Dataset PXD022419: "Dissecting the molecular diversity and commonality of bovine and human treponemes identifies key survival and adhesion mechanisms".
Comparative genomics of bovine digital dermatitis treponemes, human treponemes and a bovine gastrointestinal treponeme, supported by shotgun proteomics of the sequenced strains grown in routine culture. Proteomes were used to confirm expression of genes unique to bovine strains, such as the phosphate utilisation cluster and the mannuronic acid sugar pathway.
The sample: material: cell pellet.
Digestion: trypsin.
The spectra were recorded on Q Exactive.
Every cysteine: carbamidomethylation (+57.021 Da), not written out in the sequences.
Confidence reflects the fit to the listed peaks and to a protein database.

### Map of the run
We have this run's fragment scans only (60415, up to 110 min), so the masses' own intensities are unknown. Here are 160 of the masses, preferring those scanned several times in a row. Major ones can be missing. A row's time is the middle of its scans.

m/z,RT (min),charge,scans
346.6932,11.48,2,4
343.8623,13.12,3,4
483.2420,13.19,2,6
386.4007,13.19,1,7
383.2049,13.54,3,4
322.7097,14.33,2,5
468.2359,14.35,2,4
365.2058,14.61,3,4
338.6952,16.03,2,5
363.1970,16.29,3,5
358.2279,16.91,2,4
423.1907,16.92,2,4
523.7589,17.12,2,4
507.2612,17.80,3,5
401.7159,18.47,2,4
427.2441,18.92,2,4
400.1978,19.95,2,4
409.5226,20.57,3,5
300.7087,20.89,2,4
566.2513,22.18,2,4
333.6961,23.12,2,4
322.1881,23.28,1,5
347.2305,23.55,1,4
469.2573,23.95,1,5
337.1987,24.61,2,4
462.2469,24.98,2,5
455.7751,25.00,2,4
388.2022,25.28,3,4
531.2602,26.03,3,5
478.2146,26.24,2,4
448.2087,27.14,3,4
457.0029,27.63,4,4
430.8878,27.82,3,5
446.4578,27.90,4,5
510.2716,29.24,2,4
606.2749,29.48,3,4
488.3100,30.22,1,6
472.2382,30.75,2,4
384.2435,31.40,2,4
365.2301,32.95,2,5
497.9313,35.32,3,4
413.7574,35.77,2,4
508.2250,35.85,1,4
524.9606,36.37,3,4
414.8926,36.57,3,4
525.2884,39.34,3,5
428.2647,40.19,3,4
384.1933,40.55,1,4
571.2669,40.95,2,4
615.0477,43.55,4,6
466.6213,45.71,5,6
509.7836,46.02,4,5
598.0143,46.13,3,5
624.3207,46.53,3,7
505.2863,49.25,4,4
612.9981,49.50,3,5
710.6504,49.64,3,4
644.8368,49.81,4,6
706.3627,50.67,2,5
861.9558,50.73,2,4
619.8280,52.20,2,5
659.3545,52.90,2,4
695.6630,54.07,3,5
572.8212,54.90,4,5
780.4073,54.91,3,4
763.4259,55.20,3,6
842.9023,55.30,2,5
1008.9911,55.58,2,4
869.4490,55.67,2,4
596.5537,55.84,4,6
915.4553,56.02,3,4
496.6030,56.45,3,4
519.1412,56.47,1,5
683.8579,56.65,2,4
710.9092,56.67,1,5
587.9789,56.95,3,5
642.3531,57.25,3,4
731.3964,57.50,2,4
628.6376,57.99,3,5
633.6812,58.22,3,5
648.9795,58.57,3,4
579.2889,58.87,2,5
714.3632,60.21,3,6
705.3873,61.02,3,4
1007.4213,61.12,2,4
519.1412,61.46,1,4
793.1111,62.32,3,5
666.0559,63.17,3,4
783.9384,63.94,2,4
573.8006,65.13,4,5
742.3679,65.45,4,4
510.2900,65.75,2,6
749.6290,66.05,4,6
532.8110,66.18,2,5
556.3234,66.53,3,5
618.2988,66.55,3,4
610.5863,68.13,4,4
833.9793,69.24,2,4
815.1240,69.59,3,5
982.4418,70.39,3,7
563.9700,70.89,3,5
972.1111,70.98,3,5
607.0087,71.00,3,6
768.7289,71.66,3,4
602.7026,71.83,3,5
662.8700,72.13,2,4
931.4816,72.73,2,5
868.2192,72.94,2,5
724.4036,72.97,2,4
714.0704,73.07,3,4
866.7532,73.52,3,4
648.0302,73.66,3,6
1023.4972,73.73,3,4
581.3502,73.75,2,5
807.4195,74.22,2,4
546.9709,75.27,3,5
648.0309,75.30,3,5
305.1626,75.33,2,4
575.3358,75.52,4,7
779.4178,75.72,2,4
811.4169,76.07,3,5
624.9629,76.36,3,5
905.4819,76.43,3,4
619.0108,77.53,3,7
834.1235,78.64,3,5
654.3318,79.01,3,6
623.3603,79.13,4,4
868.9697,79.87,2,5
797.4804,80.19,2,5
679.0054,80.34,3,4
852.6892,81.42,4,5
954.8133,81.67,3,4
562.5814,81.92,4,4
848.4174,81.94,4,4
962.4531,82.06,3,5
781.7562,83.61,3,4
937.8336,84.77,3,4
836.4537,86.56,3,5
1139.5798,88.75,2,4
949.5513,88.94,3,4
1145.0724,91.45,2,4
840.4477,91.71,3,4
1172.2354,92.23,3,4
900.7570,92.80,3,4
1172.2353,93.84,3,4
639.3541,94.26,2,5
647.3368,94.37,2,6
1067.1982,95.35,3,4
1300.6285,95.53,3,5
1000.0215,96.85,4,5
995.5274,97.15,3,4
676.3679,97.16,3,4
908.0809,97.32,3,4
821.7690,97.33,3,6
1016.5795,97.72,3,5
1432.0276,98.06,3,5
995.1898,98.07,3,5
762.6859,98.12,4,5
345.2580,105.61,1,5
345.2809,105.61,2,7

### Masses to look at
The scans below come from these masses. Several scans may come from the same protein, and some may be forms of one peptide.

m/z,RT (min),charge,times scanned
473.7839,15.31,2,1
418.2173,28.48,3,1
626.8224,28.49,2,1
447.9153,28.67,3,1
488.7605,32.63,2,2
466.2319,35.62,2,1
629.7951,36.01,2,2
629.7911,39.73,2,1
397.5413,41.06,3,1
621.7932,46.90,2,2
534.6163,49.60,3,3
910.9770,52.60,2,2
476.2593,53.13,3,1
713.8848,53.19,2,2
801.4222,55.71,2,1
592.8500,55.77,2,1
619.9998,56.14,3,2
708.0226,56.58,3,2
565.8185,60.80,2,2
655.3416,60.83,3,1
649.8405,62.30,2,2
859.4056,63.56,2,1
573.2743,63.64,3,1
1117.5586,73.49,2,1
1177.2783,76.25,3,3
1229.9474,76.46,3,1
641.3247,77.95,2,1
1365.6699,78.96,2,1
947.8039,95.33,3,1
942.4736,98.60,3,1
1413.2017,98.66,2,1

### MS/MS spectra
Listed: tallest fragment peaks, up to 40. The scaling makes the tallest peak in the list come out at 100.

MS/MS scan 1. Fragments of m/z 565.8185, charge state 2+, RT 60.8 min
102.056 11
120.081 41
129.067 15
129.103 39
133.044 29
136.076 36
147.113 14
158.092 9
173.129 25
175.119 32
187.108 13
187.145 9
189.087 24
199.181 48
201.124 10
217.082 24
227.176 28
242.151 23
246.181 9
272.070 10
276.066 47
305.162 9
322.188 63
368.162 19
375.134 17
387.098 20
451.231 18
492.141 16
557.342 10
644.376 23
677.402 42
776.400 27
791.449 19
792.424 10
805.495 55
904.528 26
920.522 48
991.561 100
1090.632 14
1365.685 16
Putative IDs:
1. GALIFGYYVK | 99%
Source protein: Glucose-1-phosphate thymidylyltransferase (rmlA, A0A0B7GPD2, Treponema phagedenis)
Peak annotations: 120.081 [F immonium], 129.067 [b2], 129.103 [y1-H2O], 136.076 [Y immonium], 147.113 [y1], 242.151 [b3], 246.181 [y2], 776.400 [y6]
Probable second peptide in the scan: ISECDVADKLLEFR, 3+, precursor 565.62. Ions: 175.119 [y1], 201.124 [b2], 322.188 [y2], 451.231 [y3], 677.402 [y5], 805.495 [y6], 920.522 [y7], 991.561 [y8], 1090.632 [y9], 1365.685 [y11]

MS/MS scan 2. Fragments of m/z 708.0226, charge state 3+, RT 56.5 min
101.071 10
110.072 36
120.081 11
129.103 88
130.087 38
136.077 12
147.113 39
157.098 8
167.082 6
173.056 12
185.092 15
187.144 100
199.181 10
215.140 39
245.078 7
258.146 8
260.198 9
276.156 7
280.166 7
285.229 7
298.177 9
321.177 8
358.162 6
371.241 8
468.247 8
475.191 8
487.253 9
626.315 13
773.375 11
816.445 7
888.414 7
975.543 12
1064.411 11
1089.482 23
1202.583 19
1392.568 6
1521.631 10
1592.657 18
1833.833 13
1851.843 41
Putative IDs: unidentified
Several fragments fit a peptide of similar m/z: TILSNDFSAFSSK, 2+, precursor 708.86. Ions: 147.113 [y1], 215.140 [b2], 321.177 [y3], 468.247 [y4], 626.315 [y6], 888.414 [y8], 1089.482 [y10]

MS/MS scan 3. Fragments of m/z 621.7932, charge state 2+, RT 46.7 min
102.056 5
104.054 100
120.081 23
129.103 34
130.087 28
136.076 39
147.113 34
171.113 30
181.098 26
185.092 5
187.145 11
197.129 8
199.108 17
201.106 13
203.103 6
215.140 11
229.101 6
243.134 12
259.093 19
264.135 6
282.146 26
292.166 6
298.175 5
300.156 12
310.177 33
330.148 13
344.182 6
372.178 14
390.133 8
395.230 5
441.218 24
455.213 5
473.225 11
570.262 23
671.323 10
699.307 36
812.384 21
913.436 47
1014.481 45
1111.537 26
Putative IDs:
1. MPTTIEEMYK | 99%
Source protein: Sugar ABC transporter substrate-binding protein (FUT82_05780, A0AAE6M7A2, Treponema phagedenis)
Peak annotations: 102.056 [E immonium], 104.054 [M immonium], 129.103 [y1-H2O], 130.087 [y1-NH3], 136.076 [Y immonium], 147.113 [y1], 171.113 [internal PT-CO], 181.098 [internal PT-H2O], 185.092 [internal TT-H2O], 187.145 [internal TI-CO], 197.129 [internal TI-H2O], 199.108 [internal PT], 201.106 [a2], 203.103 [internal TT], 215.140 [internal TI], 229.101 [b2], 243.134 [internal IE], 259.093 [internal EE], 282.146 [internal PTT-H2O], 292.166 [y2-H2O], 300.156 [internal PTT], 310.177 [y2], 330.148 [b3], 344.182 [internal TIE], 372.178 [internal IEE], 390.133 [internal EEM], 441.218 [y3], 473.225 [internal TIEE], 570.262 [y4], 671.323 [internal PTTIEE], 699.307 [y5], 812.384 [y6], 913.436 [y7], 1014.481 [y8], 1111.537 [y9]

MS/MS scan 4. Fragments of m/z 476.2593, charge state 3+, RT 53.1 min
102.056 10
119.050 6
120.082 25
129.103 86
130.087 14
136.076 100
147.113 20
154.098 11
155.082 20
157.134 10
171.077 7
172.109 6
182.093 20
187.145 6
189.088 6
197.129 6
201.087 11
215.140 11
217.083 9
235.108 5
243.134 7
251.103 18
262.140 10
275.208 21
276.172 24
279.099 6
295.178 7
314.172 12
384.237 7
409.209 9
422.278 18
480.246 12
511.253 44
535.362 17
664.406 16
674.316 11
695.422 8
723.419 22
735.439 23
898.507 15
Putative IDs:
1. QALTDYAELFKK | 99%
Source protein: Sugar ABC transporter substrate-binding protein (FUT82_05780, A0AAE6M7A2, Treponema phagedenis)
Peak annotations: 102.056 [E immonium], 120.082 [F immonium], 129.103 [y1-H2O], 130.087 [y1-NH3], 136.076 [Y immonium], 147.113 [y1], 172.109 [a2], 182.093 [b2-H2O], 187.145 [internal LT-CO], 189.088 [internal TD-CO], 197.129 [internal LT-H2O], 201.087 [internal AE], 215.140 [internal LT], 217.083 [internal TD], 235.108 [internal YA], 243.134 [internal EL], 251.103 [internal DY-CO], 275.208 [y2], 276.172 [internal FK], 279.099 [internal DY], 295.178 [b3-H2O], 314.172 [internal AEL], 422.278 [y3], 511.253 [b5-H2O], 535.362 [y4], 664.406 [y5], 674.316 [b6-H2O], 735.439 [y6], 898.507 [y7]
Probable second peptide in the scan: LNRIPEIIAFDK, 3+, precursor 476.95. Ions: 262.140 [y2], 384.237 [b3], 409.209 [y3], 480.246 [y4], 723.419 [b6]

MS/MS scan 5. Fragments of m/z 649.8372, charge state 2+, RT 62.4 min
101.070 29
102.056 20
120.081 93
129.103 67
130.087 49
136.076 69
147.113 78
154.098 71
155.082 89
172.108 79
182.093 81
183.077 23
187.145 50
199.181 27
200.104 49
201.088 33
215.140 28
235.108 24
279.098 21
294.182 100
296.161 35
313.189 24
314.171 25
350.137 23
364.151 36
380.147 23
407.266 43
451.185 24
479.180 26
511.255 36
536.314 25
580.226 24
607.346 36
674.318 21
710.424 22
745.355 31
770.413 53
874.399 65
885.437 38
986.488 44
Against scan 4, this peptide measures about 128.10 Da lighter. Recurring here: scan 4's y1. Moved by the same mass: scan 4's y3 to 294.182 (y2 here), y4 to 407.266 (y3 here), y5 to 536.314 (y4 here), y6 to 607.346 (y5 here), y7 to 770.413 (y6 here).
Putative IDs:
1. QALTDYAELFK | 99%
Source protein: Sugar ABC transporter substrate-binding protein (FUT82_05780, A0AAE6M7A2, Treponema phagedenis)
Peak annotations: 101.070 [a1], 102.056 [E immonium], 120.081 [F immonium], 129.103 [y1-H2O], 130.087 [y1-NH3], 136.076 [Y immonium], 147.113 [y1], 172.108 [a2], 182.093 [b2-H2O], 183.077 [b2-NH3], 187.145 [internal LT-CO], 200.104 [b2], 201.088 [internal AE], 215.140 [internal LT], 235.108 [internal YA], 279.098 [internal DY], 294.182 [y2], 296.161 [b3-NH3], 313.189 [b3], 314.171 [internal AEL], 350.137 [internal DYA], 364.151 [internal YAE], 380.147 [internal TDY], 407.266 [y3], 451.185 [internal TDYA], 479.180 [internal DYAE], 511.255 [b5-H2O], 536.314 [y4], 607.346 [y5], 674.318 [b6-H2O], 745.355 [b7-H2O], 770.413 [y6], 874.399 [b8-H2O], 885.437 [y7], 986.488 [y8]

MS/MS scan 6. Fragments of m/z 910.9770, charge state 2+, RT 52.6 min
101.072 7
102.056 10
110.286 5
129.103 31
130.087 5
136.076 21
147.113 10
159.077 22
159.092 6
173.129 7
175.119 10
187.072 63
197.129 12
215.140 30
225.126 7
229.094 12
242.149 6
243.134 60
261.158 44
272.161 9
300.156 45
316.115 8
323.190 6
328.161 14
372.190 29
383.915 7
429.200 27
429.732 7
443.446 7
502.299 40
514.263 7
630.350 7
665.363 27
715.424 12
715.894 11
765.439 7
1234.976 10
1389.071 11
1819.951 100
Putative IDs:
1. GEIEITSVNNVYLQNK | 90%
Source protein: Glucose-1-phosphate thymidylyltransferase (rmlA, A0A0B7GPD2, Treponema phagedenis)
Peak annotations: 101.072 [Q immonium], 102.056 [E immonium], 129.103 [y1-H2O], 130.087 [y1-NH3], 136.076 [Y immonium], 147.113 [y1], 159.077 [a2], 187.072 [b2], 197.129 [internal IT-H2O], 215.140 [internal IT], 225.126 [internal EI-H2O], 229.094 [internal NN], 242.149 [internal LQ], 243.134 [internal EI], 261.158 [y2], 272.161 [a3], 300.156 [b3], 328.161 [internal VNN], 372.190 [y3-NH3], 429.200 [b4], 502.299 [y4], 665.363 [y5]

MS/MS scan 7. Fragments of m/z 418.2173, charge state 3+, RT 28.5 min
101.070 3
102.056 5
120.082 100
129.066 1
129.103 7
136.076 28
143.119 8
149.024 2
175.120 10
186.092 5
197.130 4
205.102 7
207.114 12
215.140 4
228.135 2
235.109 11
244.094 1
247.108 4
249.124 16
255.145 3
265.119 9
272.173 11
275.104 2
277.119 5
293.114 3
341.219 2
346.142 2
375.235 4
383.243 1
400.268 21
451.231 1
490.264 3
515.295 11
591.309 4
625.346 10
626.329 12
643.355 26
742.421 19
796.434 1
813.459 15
Putative IDs:
1. FEYAVQDKPR | 99%
Source protein: Glucose-1-phosphate thymidylyltransferase (rmlA, A0A0B7GPD2, Treponema phagedenis)
Peak annotations: 101.070 [Q immonium], 102.056 [E immonium], 120.082 [F immonium], 136.076 [Y immonium], 175.120 [y1], 207.114 [internal YA-CO], 228.135 [internal VQ], 235.109 [internal YA], 244.094 [internal QD], 249.124 [a2], 255.145 [y2-NH3], 265.119 [internal EY-CO], 272.173 [y2], 275.104 [internal EY-H2O], 277.119 [b2], 293.114 [internal EY], 383.243 [y3-NH3], 400.268 [y3], 515.295 [y4], 625.346 [y5-H2O], 626.329 [y5-NH3], 643.355 [y5], 742.421 [y6], 796.434 [y7-NH3], 813.459 [y7]

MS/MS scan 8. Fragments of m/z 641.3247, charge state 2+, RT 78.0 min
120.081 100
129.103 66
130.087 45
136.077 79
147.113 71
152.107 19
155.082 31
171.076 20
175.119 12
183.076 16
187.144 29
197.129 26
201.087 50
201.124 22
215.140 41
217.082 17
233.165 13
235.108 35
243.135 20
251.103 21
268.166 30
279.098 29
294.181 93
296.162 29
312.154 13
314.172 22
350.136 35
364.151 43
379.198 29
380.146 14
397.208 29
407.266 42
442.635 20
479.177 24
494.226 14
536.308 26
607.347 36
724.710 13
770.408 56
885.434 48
Against scan 5, the neutral mass is about 17.03 Da lighter. Shared peaks include scan 5's y1, y2, y3, y4, y5, y6 and y7. Shifted by that mass: scan 5's b2 to 183.076, b3 to 296.162.
Putative IDs:
1. [-17.0265]-QALTDYAELFK | 99%
Source protein: Sugar ABC transporter substrate-binding protein (FUT82_05780, A0AAE6M7A2, Treponema phagedenis)
Peak annotations: 120.081 [F immonium], 129.103 [y1-H2O], 130.087 [y1-NH3], 136.077 [Y immonium], 147.113 [y1], 155.082 [a2], 183.076 [b2], 187.144 [internal LT-CO], 197.129 [internal LT-H2O], 201.087 [internal AE], 215.140 [internal LT], 217.082 [internal TD], 235.108 [internal YA], 243.135 [internal EL], 251.103 [internal DY-CO], 268.166 [a3], 279.098 [internal DY], 294.181 [y2], 296.162 [b3], 314.172 [internal AEL], 350.136 [internal DYA], 364.151 [internal YAE], 379.198 [b4-H2O], 380.146 [internal TDY], 397.208 [b4], 407.266 [y3], 479.177 [internal DYAE], 494.226 [b5-H2O], 536.308 [y4], 607.347 [y5], 770.408 [y6], 885.434 [y7]

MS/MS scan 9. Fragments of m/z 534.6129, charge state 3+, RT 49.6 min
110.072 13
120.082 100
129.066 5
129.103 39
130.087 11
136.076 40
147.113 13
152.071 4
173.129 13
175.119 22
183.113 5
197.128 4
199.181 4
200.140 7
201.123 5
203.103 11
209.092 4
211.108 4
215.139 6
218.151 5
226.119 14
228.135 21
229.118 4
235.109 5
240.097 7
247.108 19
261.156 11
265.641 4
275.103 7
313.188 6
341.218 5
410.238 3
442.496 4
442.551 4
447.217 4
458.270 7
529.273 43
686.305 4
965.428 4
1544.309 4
Putative IDs:
1. INLISPPYEQADNK | 90%
Source protein: Sugar ABC transporter substrate-binding protein (FUT82_05780, A0AAE6M7A2, Treponema phagedenis)
Peak annotations: 129.103 [y1-H2O], 130.087 [y1-NH3], 136.076 [Y immonium], 147.113 [y1], 200.140 [a2], 211.108 [b2-NH3], 228.135 [b2], 261.156 [y2], 341.218 [b3], 447.217 [y4], 686.305 [y6-H2O]

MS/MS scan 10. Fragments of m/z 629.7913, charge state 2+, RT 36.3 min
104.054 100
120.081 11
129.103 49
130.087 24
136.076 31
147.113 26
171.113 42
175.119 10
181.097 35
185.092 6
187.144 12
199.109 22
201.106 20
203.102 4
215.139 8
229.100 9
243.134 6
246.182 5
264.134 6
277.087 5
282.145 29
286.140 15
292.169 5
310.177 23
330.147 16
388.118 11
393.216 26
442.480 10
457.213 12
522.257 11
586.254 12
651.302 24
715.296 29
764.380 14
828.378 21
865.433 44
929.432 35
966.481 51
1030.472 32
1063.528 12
Compared with scan 3, the neutral mass is about 16.00 Da heavier. Recurring here: scan 3's b2, b3, y1 and y2. Moved by the same mass: that scan's y3 to 457.213, y4 to 586.254, y5 to 715.296, y6 to 828.378, y7 to 929.432.
Putative IDs:
1. MPTTIEEM[+15.9949]YK | 99%
Source protein: Sugar ABC transporter substrate-binding protein (FUT82_05780, A0AAE6M7A2, Treponema phagedenis)
Peak annotations: 104.054 [M immonium], 129.103 [y1-H2O], 130.087 [y1-NH3], 136.076 [Y immonium], 147.113 [y1], 171.113 [internal PT-CO], 181.097 [internal PT-H2O], 185.092 [internal TT-H2O], 187.144 [internal TI-CO], 199.109 [internal PT], 201.106 [a2], 203.102 [internal TT], 215.139 [internal TI], 229.100 [b2], 243.134 [internal IE], 277.087 [internal EM[+15.9949]], 310.177 [y2], 330.147 [b3], 393.216 [y3-CH4SO], 457.213 [y3], 522.257 [y4-CH4SO], 586.254 [y4], 651.302 [y5-CH4SO], 715.296 [y5], 764.380 [y6-CH4SO], 828.378 [y6], 865.433 [y7-CH4SO], 929.432 [y7], 966.481 [y8-CH4SO], 1030.472 [y8], 1063.528 [y9-CH4SO]

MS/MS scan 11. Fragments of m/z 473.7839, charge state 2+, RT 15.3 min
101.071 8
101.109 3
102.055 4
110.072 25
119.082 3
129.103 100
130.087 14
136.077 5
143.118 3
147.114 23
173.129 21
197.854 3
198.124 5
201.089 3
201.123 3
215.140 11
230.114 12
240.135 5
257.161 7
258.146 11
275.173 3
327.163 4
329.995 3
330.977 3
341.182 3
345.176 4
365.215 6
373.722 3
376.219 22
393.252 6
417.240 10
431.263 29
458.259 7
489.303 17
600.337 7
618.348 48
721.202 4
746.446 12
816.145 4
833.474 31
Putative IDs:
1. ISKEITQK | 99%
Source protein: Sugar ABC transporter substrate-binding protein (FUT82_05780, A0AAE6M7A2, Treponema phagedenis)
Peak annotations: 101.071 [Q immonium], 101.109 [K immonium], 102.055 [E immonium], 129.103 [y1-H2O], 130.087 [y1-NH3], 147.114 [y1], 173.129 [a2], 201.123 [b2], 215.140 [internal IT], 230.114 [internal TQ], 257.161 [y2-H2O], 258.146 [y2-NH3], 275.173 [y2], 345.176 [internal SKE], 365.215 [y6-NH3++], 373.722 [y6++], 376.219 [y3], 417.240 [y7++], 458.259 [b4], 489.303 [y4], 600.337 [y5-H2O], 618.348 [y5], 746.446 [y6], 833.474 [y7]

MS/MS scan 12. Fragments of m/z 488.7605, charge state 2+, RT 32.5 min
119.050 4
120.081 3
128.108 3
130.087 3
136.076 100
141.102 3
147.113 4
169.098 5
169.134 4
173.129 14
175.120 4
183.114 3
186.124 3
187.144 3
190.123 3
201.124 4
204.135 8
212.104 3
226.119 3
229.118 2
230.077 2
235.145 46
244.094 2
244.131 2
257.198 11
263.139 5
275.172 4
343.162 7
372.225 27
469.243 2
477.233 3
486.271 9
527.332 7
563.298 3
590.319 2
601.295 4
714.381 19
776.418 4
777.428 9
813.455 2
Putative IDs:
1. YVLDNPAGK | 99%
Source protein: Sugar ABC transporter substrate-binding protein (FUT82_05780, A0AAE6M7A2, Treponema phagedenis)
Peak annotations: 130.087 [y1-NH3], 136.076 [Y immonium], 141.102 [internal PA-CO], 147.113 [y1], 169.098 [internal PA], 186.124 [y2-H2O], 201.124 [internal LD-CO], 204.135 [y2], 212.104 [internal NP], 226.119 [internal PAG], 229.118 [internal LD], 230.077 [internal DN], 235.145 [a2], 263.139 [b2], 275.172 [y3], 343.162 [internal LDN], 372.225 [y4], 469.243 [y5-NH3], 486.271 [y5], 601.295 [y6], 714.381 [y7], 813.455 [y8]

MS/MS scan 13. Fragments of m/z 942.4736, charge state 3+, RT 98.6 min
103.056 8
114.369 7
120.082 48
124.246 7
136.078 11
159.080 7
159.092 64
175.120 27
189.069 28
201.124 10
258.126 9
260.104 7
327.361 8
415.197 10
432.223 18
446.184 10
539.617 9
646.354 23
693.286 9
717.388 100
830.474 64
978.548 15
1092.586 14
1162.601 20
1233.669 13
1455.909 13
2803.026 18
Putative IDs:
1. GMAWLDTGTFNGLLDAANFIATIQER | 90%
Source protein: Glucose-1-phosphate thymidylyltransferase (rmlA, A0A0B7GPD2, Treponema phagedenis)
Peak annotations: 120.082 [F immonium], 159.092 [W immonium], 175.120 [y1], 189.069 [b2], 260.104 [b3], 415.197 [y3-NH3], 432.223 [y3], 446.184 [b4], 646.354 [y5], 717.388 [y6], 830.474 [y7], 1162.601 [y10], 1233.669 [y11]

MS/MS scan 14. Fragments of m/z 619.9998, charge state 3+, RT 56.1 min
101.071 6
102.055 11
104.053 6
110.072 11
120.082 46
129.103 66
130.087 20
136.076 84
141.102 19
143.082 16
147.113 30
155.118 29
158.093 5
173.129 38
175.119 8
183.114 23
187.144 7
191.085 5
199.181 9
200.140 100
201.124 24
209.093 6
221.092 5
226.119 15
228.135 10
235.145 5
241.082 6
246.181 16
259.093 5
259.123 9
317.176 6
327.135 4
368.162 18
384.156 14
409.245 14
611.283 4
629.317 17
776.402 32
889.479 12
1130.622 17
Compared with scan 1, this peptide measures about 727.36 Da heavier. Recurring here: scan 1's y1, y2 and y6.
Putative IDs:
1. NIEENKGALIFGYYVK | 90%
Source protein: Glucose-1-phosphate thymidylyltransferase (rmlA, A0A0B7GPD2, Treponema phagedenis)
Peak annotations: 102.055 [E immonium], 120.082 [F immonium], 129.103 [y1-H2O], 130.087 [y1-NH3], 136.076 [Y immonium], 147.113 [y1], 200.140 [a2], 221.092 [internal GY], 228.135 [b2], 241.082 [internal EE-H2O], 246.181 [y2], 259.093 [internal EE], 327.135 [internal YY], 368.162 [internal FGY], 384.156 [internal GYY], 409.245 [y3], 776.402 [y6], 889.479 [y7], 1130.622 [y10]

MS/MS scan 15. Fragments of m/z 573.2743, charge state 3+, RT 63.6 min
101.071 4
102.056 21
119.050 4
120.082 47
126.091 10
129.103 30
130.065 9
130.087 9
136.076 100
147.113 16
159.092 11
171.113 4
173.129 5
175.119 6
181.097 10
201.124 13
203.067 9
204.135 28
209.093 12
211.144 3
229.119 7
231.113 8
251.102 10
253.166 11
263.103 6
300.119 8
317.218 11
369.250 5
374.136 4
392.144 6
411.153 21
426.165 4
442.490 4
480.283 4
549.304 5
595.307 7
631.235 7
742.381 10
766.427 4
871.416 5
Putative IDs:
1. EPSDYGVVEFDYLGK | 99%
Source protein: Glucose-1-phosphate thymidylyltransferase (rmlA, A0A0B7GPD2, Treponema phagedenis)
Peak annotations: 102.056 [a1], 120.082 [F immonium], 129.103 [y1-H2O], 130.087 [y1-NH3], 136.076 [Y immonium], 147.113 [y1], 171.113 [internal LG], 201.124 [internal VE-CO], 203.067 [internal SD], 204.135 [y2], 209.093 [b2-H2O], 229.119 [internal VE], 263.103 [internal FD], 300.119 [internal PSD], 317.218 [y3], 374.136 [internal EFD-H2O], 392.144 [internal EFD], 411.153 [b4-H2O], 426.165 [internal FDY], 480.283 [y4], 595.307 [y5], 631.235 [b6-H2O], 742.381 [y6], 871.416 [y7]

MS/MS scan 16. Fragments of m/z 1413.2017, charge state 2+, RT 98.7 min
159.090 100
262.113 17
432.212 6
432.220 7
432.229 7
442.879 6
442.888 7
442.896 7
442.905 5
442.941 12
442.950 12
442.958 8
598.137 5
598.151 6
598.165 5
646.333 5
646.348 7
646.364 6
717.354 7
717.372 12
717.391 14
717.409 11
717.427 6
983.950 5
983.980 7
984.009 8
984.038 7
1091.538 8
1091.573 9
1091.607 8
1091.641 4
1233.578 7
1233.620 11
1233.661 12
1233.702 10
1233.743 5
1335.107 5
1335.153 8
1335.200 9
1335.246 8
Same neutral mass as scan 13, at another charge and at about the same time. The peaks in common include that scan's y3, y5, y6 and y11.
Putative IDs:
1. GMAWLDTGTFNGLLDAANFIATIQER | 60%
Source protein: Glucose-1-phosphate thymidylyltransferase (rmlA, A0A0B7GPD2, Treponema phagedenis), if the peptide is right
Peak annotations: 159.090 [W immonium], 432.220 [y3], 646.348 [y5], 717.391 [y6], 1091.573 [y9], 1233.661 [y11]

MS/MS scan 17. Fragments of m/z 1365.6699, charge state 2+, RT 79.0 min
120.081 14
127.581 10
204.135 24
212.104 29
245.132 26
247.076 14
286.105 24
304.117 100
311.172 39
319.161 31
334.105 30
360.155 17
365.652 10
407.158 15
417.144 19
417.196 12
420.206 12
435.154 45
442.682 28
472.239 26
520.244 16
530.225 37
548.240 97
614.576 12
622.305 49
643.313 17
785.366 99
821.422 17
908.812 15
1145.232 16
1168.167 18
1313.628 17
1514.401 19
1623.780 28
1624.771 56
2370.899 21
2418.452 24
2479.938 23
Putative IDs:
1. TSDMLIFADIPNVSVDNIYTTTDGK | 90%
Source protein: Sugar ABC transporter substrate-binding protein (FUT82_05780, A0AAE6M7A2, Treponema phagedenis)
Peak annotations: 120.081 [F immonium], 204.135 [y2], 212.104 [internal PN], 245.132 [internal ML], 247.076 [internal DM], 286.105 [b3-H2O], 304.117 [b3], 311.172 [internal PNV], 319.161 [y3], 334.105 [internal SDM], 407.158 [a4], 417.144 [b4-H2O], 420.206 [y4], 435.154 [b4], 520.244 [a5], 530.225 [b5-H2O], 548.240 [b5], 622.305 [y6], 643.313 [b6-H2O], 785.366 [y7], 1313.628 [y12], 1623.780 [y15]

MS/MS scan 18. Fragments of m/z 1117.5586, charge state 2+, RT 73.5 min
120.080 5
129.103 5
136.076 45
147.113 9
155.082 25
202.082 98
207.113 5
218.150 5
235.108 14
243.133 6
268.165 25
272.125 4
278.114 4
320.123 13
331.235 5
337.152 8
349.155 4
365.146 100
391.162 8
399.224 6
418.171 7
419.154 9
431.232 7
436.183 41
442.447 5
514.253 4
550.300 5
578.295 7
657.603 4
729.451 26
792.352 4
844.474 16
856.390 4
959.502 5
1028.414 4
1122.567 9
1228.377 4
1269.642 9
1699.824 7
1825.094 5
Putative IDs:
1. SNYAVPGLYFYDN[+0.9840]GVIEIAK | 99%
Source protein: Glucose-1-phosphate thymidylyltransferase (rmlA, A0A0B7GPD2, Treponema phagedenis)
Peak annotations: 120.080 [F immonium], 129.103 [y1-H2O], 136.076 [Y immonium], 147.113 [y1], 155.082 [internal PG], 202.082 [b2], 207.113 [internal YA-CO], 218.150 [y2], 235.108 [internal YA], 243.133 [internal IE], 268.165 [internal AVP], 272.125 [internal N[+0.9840]GV], 278.114 [internal NY], 331.235 [y3], 337.152 [a3], 365.146 [b3], 399.224 [internal GVIE], 418.171 [b4-H2O], 419.154 [b4-NH3], 431.232 [internal YAVP], 436.183 [b4], 578.295 [internal PGLYF], 729.451 [y7], 844.474 [y8], 959.502 [y9], 1122.567 [y10], 1269.642 [y11]

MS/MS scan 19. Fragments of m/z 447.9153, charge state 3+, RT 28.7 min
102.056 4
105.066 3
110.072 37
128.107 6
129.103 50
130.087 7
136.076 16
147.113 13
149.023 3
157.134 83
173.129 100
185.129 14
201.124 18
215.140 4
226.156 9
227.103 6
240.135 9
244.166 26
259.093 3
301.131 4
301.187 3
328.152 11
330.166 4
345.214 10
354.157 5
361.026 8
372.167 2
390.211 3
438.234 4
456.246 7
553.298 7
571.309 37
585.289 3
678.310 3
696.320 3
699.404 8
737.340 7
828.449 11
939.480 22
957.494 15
Putative IDs:
1. AISIEEKPETPK | 99%
Source protein: Glucose-1-phosphate thymidylyltransferase (rmlA, A0A0B7GPD2, Treponema phagedenis)
Peak annotations: 102.056 [E immonium], 129.103 [y1-H2O], 130.087 [y1-NH3], 147.113 [y1], 157.134 [a2], 173.129 [internal IS-CO], 185.129 [b2], 201.124 [internal IS], 226.156 [y2-H2O], 227.103 [internal PE], 244.166 [y2], 259.093 [internal EE], 328.152 [internal PET], 330.166 [internal SIE], 345.214 [y3], 456.246 [y4-H2O], 553.298 [y5-H2O], 571.309 [y5], 699.404 [y6], 828.449 [y7], 939.480 [y8-H2O], 957.494 [y8]

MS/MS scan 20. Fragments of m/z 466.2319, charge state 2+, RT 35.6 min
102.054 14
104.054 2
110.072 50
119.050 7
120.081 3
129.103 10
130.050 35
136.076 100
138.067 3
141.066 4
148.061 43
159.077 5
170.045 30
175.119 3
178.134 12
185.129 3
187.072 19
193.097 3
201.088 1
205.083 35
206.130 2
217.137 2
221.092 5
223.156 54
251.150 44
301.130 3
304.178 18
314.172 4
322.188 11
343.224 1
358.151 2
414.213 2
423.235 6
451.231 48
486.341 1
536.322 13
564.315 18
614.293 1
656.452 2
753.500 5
Putative IDs:
1. HIAEIYGE | 99%
Source protein: Glucose-1-phosphate thymidylyltransferase (rmlA, A0A0B7GPD2, Treponema phagedenis)
Peak annotations: 110.072 [H immonium], 130.050 [y1-H2O], 136.076 [Y immonium], 148.061 [y1], 185.129 [internal IA], 187.072 [y2-H2O], 193.097 [internal YG-CO], 201.088 [internal AE], 205.083 [y2], 221.092 [internal YG], 223.156 [a2], 251.150 [b2], 304.178 [b3-H2O], 314.172 [internal IAE], 322.188 [b3], 423.235 [a4], 451.231 [b4], 536.322 [a5], 564.315 [b5]

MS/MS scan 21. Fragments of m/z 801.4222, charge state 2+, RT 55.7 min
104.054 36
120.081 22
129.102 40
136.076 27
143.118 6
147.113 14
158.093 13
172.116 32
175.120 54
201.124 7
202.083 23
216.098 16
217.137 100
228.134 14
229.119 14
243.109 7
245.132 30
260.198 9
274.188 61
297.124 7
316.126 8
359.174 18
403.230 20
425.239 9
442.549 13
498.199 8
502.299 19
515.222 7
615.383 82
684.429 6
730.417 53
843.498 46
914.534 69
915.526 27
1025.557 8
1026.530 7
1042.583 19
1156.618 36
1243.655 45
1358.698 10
Putative IDs:
1. MLNSNQALDIVEVR | 99%
Source protein: Sugar ABC transporter substrate-binding protein (FUT82_05780, A0AAE6M7A2, Treponema phagedenis)
Peak annotations: 104.054 [M immonium], 158.093 [y1-NH3], 175.120 [y1], 201.124 [internal LD-CO], 202.083 [internal NS], 217.137 [a2], 228.134 [internal LN], 229.119 [internal LD], 243.109 [internal NQ], 245.132 [b2], 274.188 [y2], 316.126 [internal NSN], 359.174 [b3], 403.230 [y3], 502.299 [y4], 615.383 [y5], 730.417 [y6], 843.498 [y7], 914.534 [y8], 1025.557 [y9-NH3], 1042.583 [y9], 1156.618 [y10], 1243.655 [y11]

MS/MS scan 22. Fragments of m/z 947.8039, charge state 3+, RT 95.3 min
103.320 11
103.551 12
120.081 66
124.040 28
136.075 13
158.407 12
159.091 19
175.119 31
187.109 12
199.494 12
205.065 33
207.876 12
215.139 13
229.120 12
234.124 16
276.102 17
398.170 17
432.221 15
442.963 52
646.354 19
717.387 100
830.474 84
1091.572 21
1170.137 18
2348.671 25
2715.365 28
Against scan 13, this peptide measures about 15.99 Da heavier. The peaks in common include that scan's y1, y3, y5, y6 and y7. Moved by the same mass: scan 13's b2 to 205.065, b3 to 276.102.
Putative IDs:
1. GM[+15.9949]AWLDTGTFNGLLDAANFIATIQER | 90%
Source protein: Glucose-1-phosphate thymidylyltransferase (rmlA, A0A0B7GPD2, Treponema phagedenis)
Peak annotations: 120.081 [F immonium], 159.091 [W immonium], 175.119 [y1], 205.065 [b2], 215.139 [internal TI], 229.120 [internal LD], 276.102 [b3], 432.221 [y3], 646.354 [y5], 717.387 [y6], 830.474 [y7]

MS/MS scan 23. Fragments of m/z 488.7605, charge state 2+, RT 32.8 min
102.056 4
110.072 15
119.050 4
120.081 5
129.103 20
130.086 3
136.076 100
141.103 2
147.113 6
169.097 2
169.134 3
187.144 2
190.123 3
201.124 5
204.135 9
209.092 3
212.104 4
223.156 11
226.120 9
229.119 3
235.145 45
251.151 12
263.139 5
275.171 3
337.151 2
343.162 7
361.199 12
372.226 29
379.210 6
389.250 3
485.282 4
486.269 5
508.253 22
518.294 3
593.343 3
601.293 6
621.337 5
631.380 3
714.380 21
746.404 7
The same precursor as scan 12 and at about the same time. The peaks in common include scan 12's b2, y1, y2, y3, y4, y5, y6 and y7.
Putative IDs:
1. YVLDNPAGK | 99%
Source protein: Sugar ABC transporter substrate-binding protein (FUT82_05780, A0AAE6M7A2, Treponema phagedenis)
Peak annotations: 129.103 [y1-H2O], 130.086 [y1-NH3], 136.076 [Y immonium], 141.103 [internal PA-CO], 147.113 [y1], 169.097 [internal PA], 201.124 [internal LD-CO], 204.135 [y2], 212.104 [internal NP], 226.120 [internal PAG], 229.119 [internal LD], 235.145 [a2], 263.139 [b2], 275.171 [y3], 343.162 [internal LDN], 372.226 [y4], 486.269 [y5], 601.293 [y6], 714.380 [y7]
Probable second peptide in the scan: HIQEIVDLENKK, 3+, precursor 489.27. Ions: 251.151 [b2], 379.210 [b3], 389.250 [y3], 508.253 [b4], 518.294 [y4], 621.337 [b5], 631.380 [y5], 746.404 [y6]

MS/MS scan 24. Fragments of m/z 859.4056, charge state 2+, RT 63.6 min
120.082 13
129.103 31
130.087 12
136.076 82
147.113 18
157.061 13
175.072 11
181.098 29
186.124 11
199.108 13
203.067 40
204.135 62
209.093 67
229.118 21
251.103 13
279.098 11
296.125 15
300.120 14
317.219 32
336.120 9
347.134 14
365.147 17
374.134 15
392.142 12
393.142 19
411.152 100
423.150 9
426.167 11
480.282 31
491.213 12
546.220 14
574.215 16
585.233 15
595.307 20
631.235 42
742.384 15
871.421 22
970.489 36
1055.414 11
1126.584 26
Same neutral mass as scan 15, at another charge and at about the same time. Shared peaks include that scan's y1, y2, y3, y4, y5, y6 and y7.
Putative IDs:
1. EPSDYGVVEFDYLGK | 99%
Source protein: Glucose-1-phosphate thymidylyltransferase (rmlA, A0A0B7GPD2, Treponema phagedenis)
Peak annotations: 120.082 [F immonium], 129.103 [y1-H2O], 130.087 [y1-NH3], 136.076 [Y immonium], 147.113 [y1], 175.072 [internal SD-CO], 186.124 [y2-H2O], 199.108 [a2], 203.067 [internal SD], 204.135 [y2], 209.093 [b2-H2O], 229.118 [internal VE], 251.103 [internal DY-CO], 279.098 [internal DY], 296.125 [b3-H2O], 300.120 [internal PSD], 317.219 [y3], 336.120 [internal DYG], 411.152 [b4-H2O], 423.150 [internal SDYG], 426.167 [internal FDY], 480.282 [y4], 491.213 [internal VEFD], 574.215 [b5-H2O], 595.307 [y5], 631.235 [b6-H2O], 742.384 [y6], 871.421 [y7], 970.489 [y8], 1126.584 [y10]

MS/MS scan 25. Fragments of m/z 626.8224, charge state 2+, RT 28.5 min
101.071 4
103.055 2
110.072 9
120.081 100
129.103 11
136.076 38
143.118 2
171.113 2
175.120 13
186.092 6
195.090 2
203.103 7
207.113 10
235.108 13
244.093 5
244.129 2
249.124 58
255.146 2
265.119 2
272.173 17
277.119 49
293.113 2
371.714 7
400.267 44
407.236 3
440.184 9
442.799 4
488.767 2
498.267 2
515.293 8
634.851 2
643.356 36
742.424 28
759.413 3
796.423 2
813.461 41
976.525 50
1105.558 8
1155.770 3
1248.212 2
Same neutral mass as scan 7, in a different charge state and at about the same time. Shared peaks include scan 7's b2, y1, y2, y3, y4, y5, y6 and y7.
Putative IDs:
1. FEYAVQDKPR | 99%
Source protein: Glucose-1-phosphate thymidylyltransferase (rmlA, A0A0B7GPD2, Treponema phagedenis)
Peak annotations: 101.071 [Q immonium], 120.081 [F immonium], 136.076 [Y immonium], 143.118 [internal AV-CO], 171.113 [internal AV], 175.120 [y1], 207.113 [internal YA-CO], 235.108 [internal YA], 244.093 [internal QD], 244.129 [internal DK], 249.124 [a2], 255.146 [y2-NH3], 265.119 [internal EY-CO], 272.173 [y2], 277.119 [b2], 293.113 [internal EY], 371.714 [y6++], 400.267 [y3], 407.236 [y7++], 440.184 [b3], 488.767 [y8++], 498.267 [y4-NH3], 515.293 [y4], 643.356 [y5], 742.424 [y6], 813.461 [y7], 976.525 [y8], 1105.558 [y9]

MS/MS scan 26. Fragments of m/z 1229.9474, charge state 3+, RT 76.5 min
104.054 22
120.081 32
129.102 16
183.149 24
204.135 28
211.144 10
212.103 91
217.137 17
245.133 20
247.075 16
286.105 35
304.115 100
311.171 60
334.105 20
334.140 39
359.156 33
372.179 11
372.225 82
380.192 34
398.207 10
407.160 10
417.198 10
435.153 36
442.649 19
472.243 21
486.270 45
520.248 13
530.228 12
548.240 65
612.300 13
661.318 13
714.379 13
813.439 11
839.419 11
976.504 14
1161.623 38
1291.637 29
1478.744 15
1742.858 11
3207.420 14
Compared with scan 17, the neutral mass is about 957.50 Da heavier. Shared peaks include scan 17's b3, b4, b5 and y2. Shifted by that mass: scan 17's y7 to 1742.858 (y16 here).
Putative IDs:
1. TSDMLIFADIPNVSVDNIYTTTDGKYVLDNPAGK | 90%
Source protein: Sugar ABC transporter substrate-binding protein (FUT82_05780, A0AAE6M7A2, Treponema phagedenis)
Peak annotations: 104.054 [M immonium], 120.081 [F immonium], 129.102 [y1-H2O], 183.149 [internal IP-CO], 204.135 [y2], 211.144 [internal IP], 212.103 [internal PN], 217.137 [internal ML-CO], 245.133 [internal ML], 247.075 [internal DM], 286.105 [b3-H2O], 304.115 [b3], 311.171 [internal PNV], 334.105 [internal SDM], 334.140 [internal FAD], 372.225 [y4], 407.160 [a4], 435.153 [b4], 486.270 [y5], 530.228 [b5-H2O], 548.240 [b5], 612.300 [internal PNVSVD], 661.318 [b6], 714.379 [y7], 813.439 [y8], 976.504 [y9], 1161.623 [y11], 1478.744 [y14], 1742.858 [y16]

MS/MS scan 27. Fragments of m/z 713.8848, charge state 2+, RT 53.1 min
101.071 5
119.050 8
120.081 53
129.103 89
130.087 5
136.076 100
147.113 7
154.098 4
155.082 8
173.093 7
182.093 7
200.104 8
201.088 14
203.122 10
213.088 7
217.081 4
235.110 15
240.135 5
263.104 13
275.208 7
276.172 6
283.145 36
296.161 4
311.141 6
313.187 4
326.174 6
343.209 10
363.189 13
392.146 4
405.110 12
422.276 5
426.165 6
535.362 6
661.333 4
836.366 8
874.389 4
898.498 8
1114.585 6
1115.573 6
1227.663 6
The same neutral mass as scan 4, at another charge and at about the same time. Shared peaks include scan 4's y1, y2, y3, y4 and y7.
Putative IDs:
1. QALTDYAELFKK | 99%
Source protein: Sugar ABC transporter substrate-binding protein (FUT82_05780, A0AAE6M7A2, Treponema phagedenis)
Peak annotations: 101.071 [a1], 120.081 [F immonium], 129.103 [y1-H2O], 130.087 [y1-NH3], 136.076 [Y immonium], 147.113 [y1], 173.093 [internal AE-CO], 182.093 [b2-H2O], 200.104 [b2], 201.088 [internal AE], 217.081 [internal TD], 235.110 [internal YA], 275.208 [y2], 276.172 [internal FK], 296.161 [b3-NH3], 313.187 [b3], 422.276 [y3], 535.362 [y4], 874.389 [b8-H2O], 898.498 [y7], 1114.585 [y9], 1227.663 [y10]

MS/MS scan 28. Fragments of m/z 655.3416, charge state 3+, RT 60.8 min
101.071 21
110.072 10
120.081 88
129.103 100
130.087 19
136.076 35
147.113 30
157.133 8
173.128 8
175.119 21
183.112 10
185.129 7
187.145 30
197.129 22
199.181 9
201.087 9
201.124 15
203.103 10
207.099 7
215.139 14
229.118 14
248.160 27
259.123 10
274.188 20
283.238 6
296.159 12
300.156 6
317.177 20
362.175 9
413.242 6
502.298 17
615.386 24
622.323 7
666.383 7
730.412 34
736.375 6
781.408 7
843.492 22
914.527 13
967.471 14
Putative IDs:
1. LTM[+15.9949]MLNSNQALDIVEVR picked at isotope +1 | 85%
2. LTMM[+15.9949]LNSNQALDIVEVR picked at isotope +1 | 10%
Source protein: Sugar ABC transporter substrate-binding protein (FUT82_05780, A0AAE6M7A2, Treponema phagedenis)
Peak annotations (first sequence): 101.071 [Q immonium], 175.119 [y1], 187.145 [a2], 197.129 [b2-H2O], 215.139 [b2], 274.188 [y2], 300.156 [internal ALD], 362.175 [b3], 413.242 [y7-H2O++], 502.298 [y4], 615.386 [y5], 730.412 [y6], 843.492 [y7], 914.527 [y8]

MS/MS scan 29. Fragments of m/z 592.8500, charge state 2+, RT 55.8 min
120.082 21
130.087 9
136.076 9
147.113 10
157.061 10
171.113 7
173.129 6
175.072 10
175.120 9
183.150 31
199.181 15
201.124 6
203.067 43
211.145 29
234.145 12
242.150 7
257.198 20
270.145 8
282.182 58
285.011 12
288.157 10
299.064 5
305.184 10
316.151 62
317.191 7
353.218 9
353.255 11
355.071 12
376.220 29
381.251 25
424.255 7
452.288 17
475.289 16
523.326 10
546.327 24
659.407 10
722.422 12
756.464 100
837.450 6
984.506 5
Putative IDs:
1. SDLLPLAVAASK | 99%
Source protein: Sugar ABC transporter substrate-binding protein (FUT82_05780, A0AAE6M7A2, Treponema phagedenis)
Peak annotations: 130.087 [y1-NH3], 147.113 [y1], 171.113 [internal AV], 175.072 [a2], 183.150 [internal LP-CO], 203.067 [b2], 211.145 [internal LP], 234.145 [y2], 242.150 [internal AVA], 282.182 [internal PLA], 288.157 [a3], 305.184 [y3], 316.151 [b3], 376.220 [y4], 381.251 [internal PLAV], 452.288 [internal PLAVA], 475.289 [y5], 523.326 [internal PLAVAA], 546.327 [y6], 659.407 [y7], 756.464 [y8]

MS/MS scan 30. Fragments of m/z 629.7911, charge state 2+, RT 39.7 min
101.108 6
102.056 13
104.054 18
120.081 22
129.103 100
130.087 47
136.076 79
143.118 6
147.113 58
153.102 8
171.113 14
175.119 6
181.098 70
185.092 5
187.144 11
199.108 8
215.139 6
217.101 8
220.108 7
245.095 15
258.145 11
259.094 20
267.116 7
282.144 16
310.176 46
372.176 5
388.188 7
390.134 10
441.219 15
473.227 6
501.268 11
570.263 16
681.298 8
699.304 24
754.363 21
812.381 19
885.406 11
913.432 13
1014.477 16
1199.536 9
Compared with scan 3, this peptide measures about 16.00 Da heavier. Recurring here: scan 3's y1, y2, y3, y4, y5, y6, y7 and y8. Moved by the same mass: scan 3's b2 to 245.095.
Putative IDs:
1. M[+15.9949]PTTIEEMYK | 99%
Source protein: Sugar ABC transporter substrate-binding protein (FUT82_05780, A0AAE6M7A2, Treponema phagedenis)
Peak annotations: 101.108 [K immonium], 102.056 [E immonium], 104.054 [M immonium], 129.103 [y1-H2O], 130.087 [y1-NH3], 136.076 [Y immonium], 147.113 [y1], 171.113 [internal PT-CO], 181.098 [b2-CH4SO], 187.144 [internal TI-CO], 199.108 [internal PT], 215.139 [internal TI], 217.101 [a2], 245.095 [b2], 259.094 [internal EE], 282.144 [b3-CH4SO], 310.176 [y2], 372.176 [internal IEE], 390.134 [internal EEM], 441.219 [y3], 473.227 [internal TIEE], 570.263 [y4], 681.298 [y5-H2O], 699.304 [y5], 754.363 [b7-CH4SO], 812.381 [y6], 885.406 [b8-CH4SO], 913.432 [y7], 1014.477 [y8]

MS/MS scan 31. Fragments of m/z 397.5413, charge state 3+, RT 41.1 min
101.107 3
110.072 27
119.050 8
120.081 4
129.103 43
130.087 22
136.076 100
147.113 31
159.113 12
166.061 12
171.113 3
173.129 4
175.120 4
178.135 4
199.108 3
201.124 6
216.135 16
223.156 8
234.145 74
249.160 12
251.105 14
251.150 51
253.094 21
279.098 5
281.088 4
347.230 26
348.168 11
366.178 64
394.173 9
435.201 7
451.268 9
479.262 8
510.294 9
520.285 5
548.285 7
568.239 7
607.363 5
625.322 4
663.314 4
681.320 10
Putative IDs:
1. LHDLSDYISK | 99%
Source protein: Sugar ABC transporter substrate-binding protein (FUT82_05780, A0AAE6M7A2, Treponema phagedenis)
Peak annotations: 101.107 [K immonium], 110.072 [H immonium], 129.103 [y1-H2O], 130.087 [y1-NH3], 136.076 [Y immonium], 147.113 [y1], 173.129 [internal LS-CO], 201.124 [internal LS], 216.135 [y2-H2O], 223.156 [a2], 234.145 [y2], 251.105 [internal DY-CO], 251.150 [b2], 253.094 [internal HD], 279.098 [internal DY], 347.230 [y3], 348.168 [b3-H2O], 366.178 [b3], 451.268 [a4], 479.262 [b4], 510.294 [y4], 548.285 [b5-H2O], 625.322 [y5], 663.314 [b6-H2O], 681.320 [b6]

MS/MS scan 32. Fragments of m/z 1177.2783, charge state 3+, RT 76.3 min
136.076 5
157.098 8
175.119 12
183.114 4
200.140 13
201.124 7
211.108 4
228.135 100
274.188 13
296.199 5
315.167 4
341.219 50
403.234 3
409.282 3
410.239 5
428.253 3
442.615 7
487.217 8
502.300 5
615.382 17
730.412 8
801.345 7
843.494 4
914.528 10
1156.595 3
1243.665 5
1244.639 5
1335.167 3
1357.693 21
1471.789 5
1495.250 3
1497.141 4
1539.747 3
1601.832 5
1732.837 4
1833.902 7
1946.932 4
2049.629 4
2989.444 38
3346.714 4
Against scan 21, this peptide measures about 1927.98 Da heavier. Shared peaks include that scan's y2, y3, y4, y5, y6, y7, y8 and y11.
Putative IDs:
1. INLISPPYEQADNKLTMMLNSNQALDIVEVR | 90%
2. INLSIPPYEQADNKLTMMLNSNQALDIVEVR | 10%
Source protein: Sugar ABC transporter substrate-binding protein (FUT82_05780, A0AAE6M7A2, Treponema phagedenis)
Peak annotations (first sequence): 136.076 [Y immonium], 175.119 [y1], 183.114 [internal IS-H2O], 200.140 [a2], 201.124 [internal IS], 211.108 [b2-NH3], 228.135 [b2], 274.188 [y2], 315.167 [internal LNS], 341.219 [b3], 403.234 [y3], 428.253 [internal NLIS], 487.217 [internal PPYE], 502.300 [y4], 615.382 [y5], 730.412 [y6], 843.494 [y7], 914.528 [y8], 1243.665 [y11], 1335.167 [b24-H2O++], 1357.693 [y12], 1495.250 [y26++], 1601.832 [y14], 1833.902 [y16], 2989.444 [y26]

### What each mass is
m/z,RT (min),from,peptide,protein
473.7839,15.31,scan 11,ISKEITQK,Sugar ABC transporter substrate-binding protein (A0AAE6M7A2)
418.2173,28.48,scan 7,FEYAVQDKPR,rmlA
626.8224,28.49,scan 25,FEYAVQDKPR,rmlA
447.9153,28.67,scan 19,AISIEEKPETPK,rmlA
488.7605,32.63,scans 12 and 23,YVLDNPAGK,Sugar ABC transporter substrate-binding protein (A0AAE6M7A2)
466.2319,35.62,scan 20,HIAEIYGE,rmlA
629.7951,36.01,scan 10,MPTTIEEM[+15.9949]YK,Sugar ABC transporter substrate-binding protein (A0AAE6M7A2)
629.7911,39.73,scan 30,M[+15.9949]PTTIEEMYK,Sugar ABC transporter substrate-binding protein (A0AAE6M7A2)
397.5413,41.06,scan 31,LHDLSDYISK,Sugar ABC transporter substrate-binding protein (A0AAE6M7A2)
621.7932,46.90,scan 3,MPTTIEEMYK,Sugar ABC transporter substrate-binding protein (A0AAE6M7A2)
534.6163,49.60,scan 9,INLISPPYEQADNK,Sugar ABC transporter substrate-binding protein (A0AAE6M7A2)
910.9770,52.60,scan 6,GEIEITSVNNVYLQNK,rmlA
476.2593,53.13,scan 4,QALTDYAELFKK,Sugar ABC transporter substrate-binding protein (A0AAE6M7A2)
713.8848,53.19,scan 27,QALTDYAELFKK,Sugar ABC transporter substrate-binding protein (A0AAE6M7A2)
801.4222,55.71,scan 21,MLNSNQALDIVEVR,Sugar ABC transporter substrate-binding protein (A0AAE6M7A2)
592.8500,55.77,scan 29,SDLLPLAVAASK,Sugar ABC transporter substrate-binding protein (A0AAE6M7A2)
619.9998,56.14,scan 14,NIEENKGALIFGYYVK,rmlA
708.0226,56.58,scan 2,unknown,-
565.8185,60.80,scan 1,GALIFGYYVK,rmlA
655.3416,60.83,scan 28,LTM[+15.9949]MLNSNQALDIVEVR picked at isotope +1 (site uncertain),Sugar ABC transporter substrate-binding protein (A0AAE6M7A2)
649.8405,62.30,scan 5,QALTDYAELFK,Sugar ABC transporter substrate-binding protein (A0AAE6M7A2)
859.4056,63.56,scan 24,EPSDYGVVEFDYLGK,rmlA
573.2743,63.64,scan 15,EPSDYGVVEFDYLGK,rmlA
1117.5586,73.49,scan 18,SNYAVPGLYFYDN[+0.9840]GVIEIAK,rmlA
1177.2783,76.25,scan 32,INLISPPYEQADNKLTMMLNSNQALDIVEVR,Sugar ABC transporter substrate-binding protein (A0AAE6M7A2)
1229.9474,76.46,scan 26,TSDMLIFADIPNVSVDNIYTTTDGKYVLDNPAGK,Sugar ABC transporter substrate-binding protein (A0AAE6M7A2)
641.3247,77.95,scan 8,[-17.0265]-QALTDYAELFK,Sugar ABC transporter substrate-binding protein (A0AAE6M7A2)
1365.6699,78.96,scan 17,TSDMLIFADIPNVSVDNIYTTTDGK,Sugar ABC transporter substrate-binding protein (A0AAE6M7A2)
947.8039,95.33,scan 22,GM[+15.9949]AWLDTGTFNGLLDAANFIATIQER,rmlA
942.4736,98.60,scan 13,GMAWLDTGTFNGLLDAANFIATIQER,rmlA
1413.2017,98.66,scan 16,GMAWLDTGTFNGLLDAANFIATIQER (uncertain),"rmlA, if the peptide is right"

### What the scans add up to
- Scans 1, 6, 7, 13, 14, 15, 18, 19, 20, 22, 24 and 25: 9 peptides of Glucose-1-phosphate thymidylyltransferase (rmlA, A0A0B7GPD2, Treponema phagedenis). These scans cover residues 75-84, 126-188, 196-211, 221-246 and 286-293 of its 293 residues. Scan 16 may belong here too.
- Scans 3, 4, 5, 8, 9, 10, 11, 12, 17, 21, 23, 26, 27, 28, 29, 30, 31 and 32: 13 peptides of Sugar ABC transporter substrate-binding protein (FUT82_05780, A0AAE6M7A2, Treponema phagedenis). These scans cover residues 65-95, 108-117, 122-133, 166-183 and 201-246 of its 425 residues.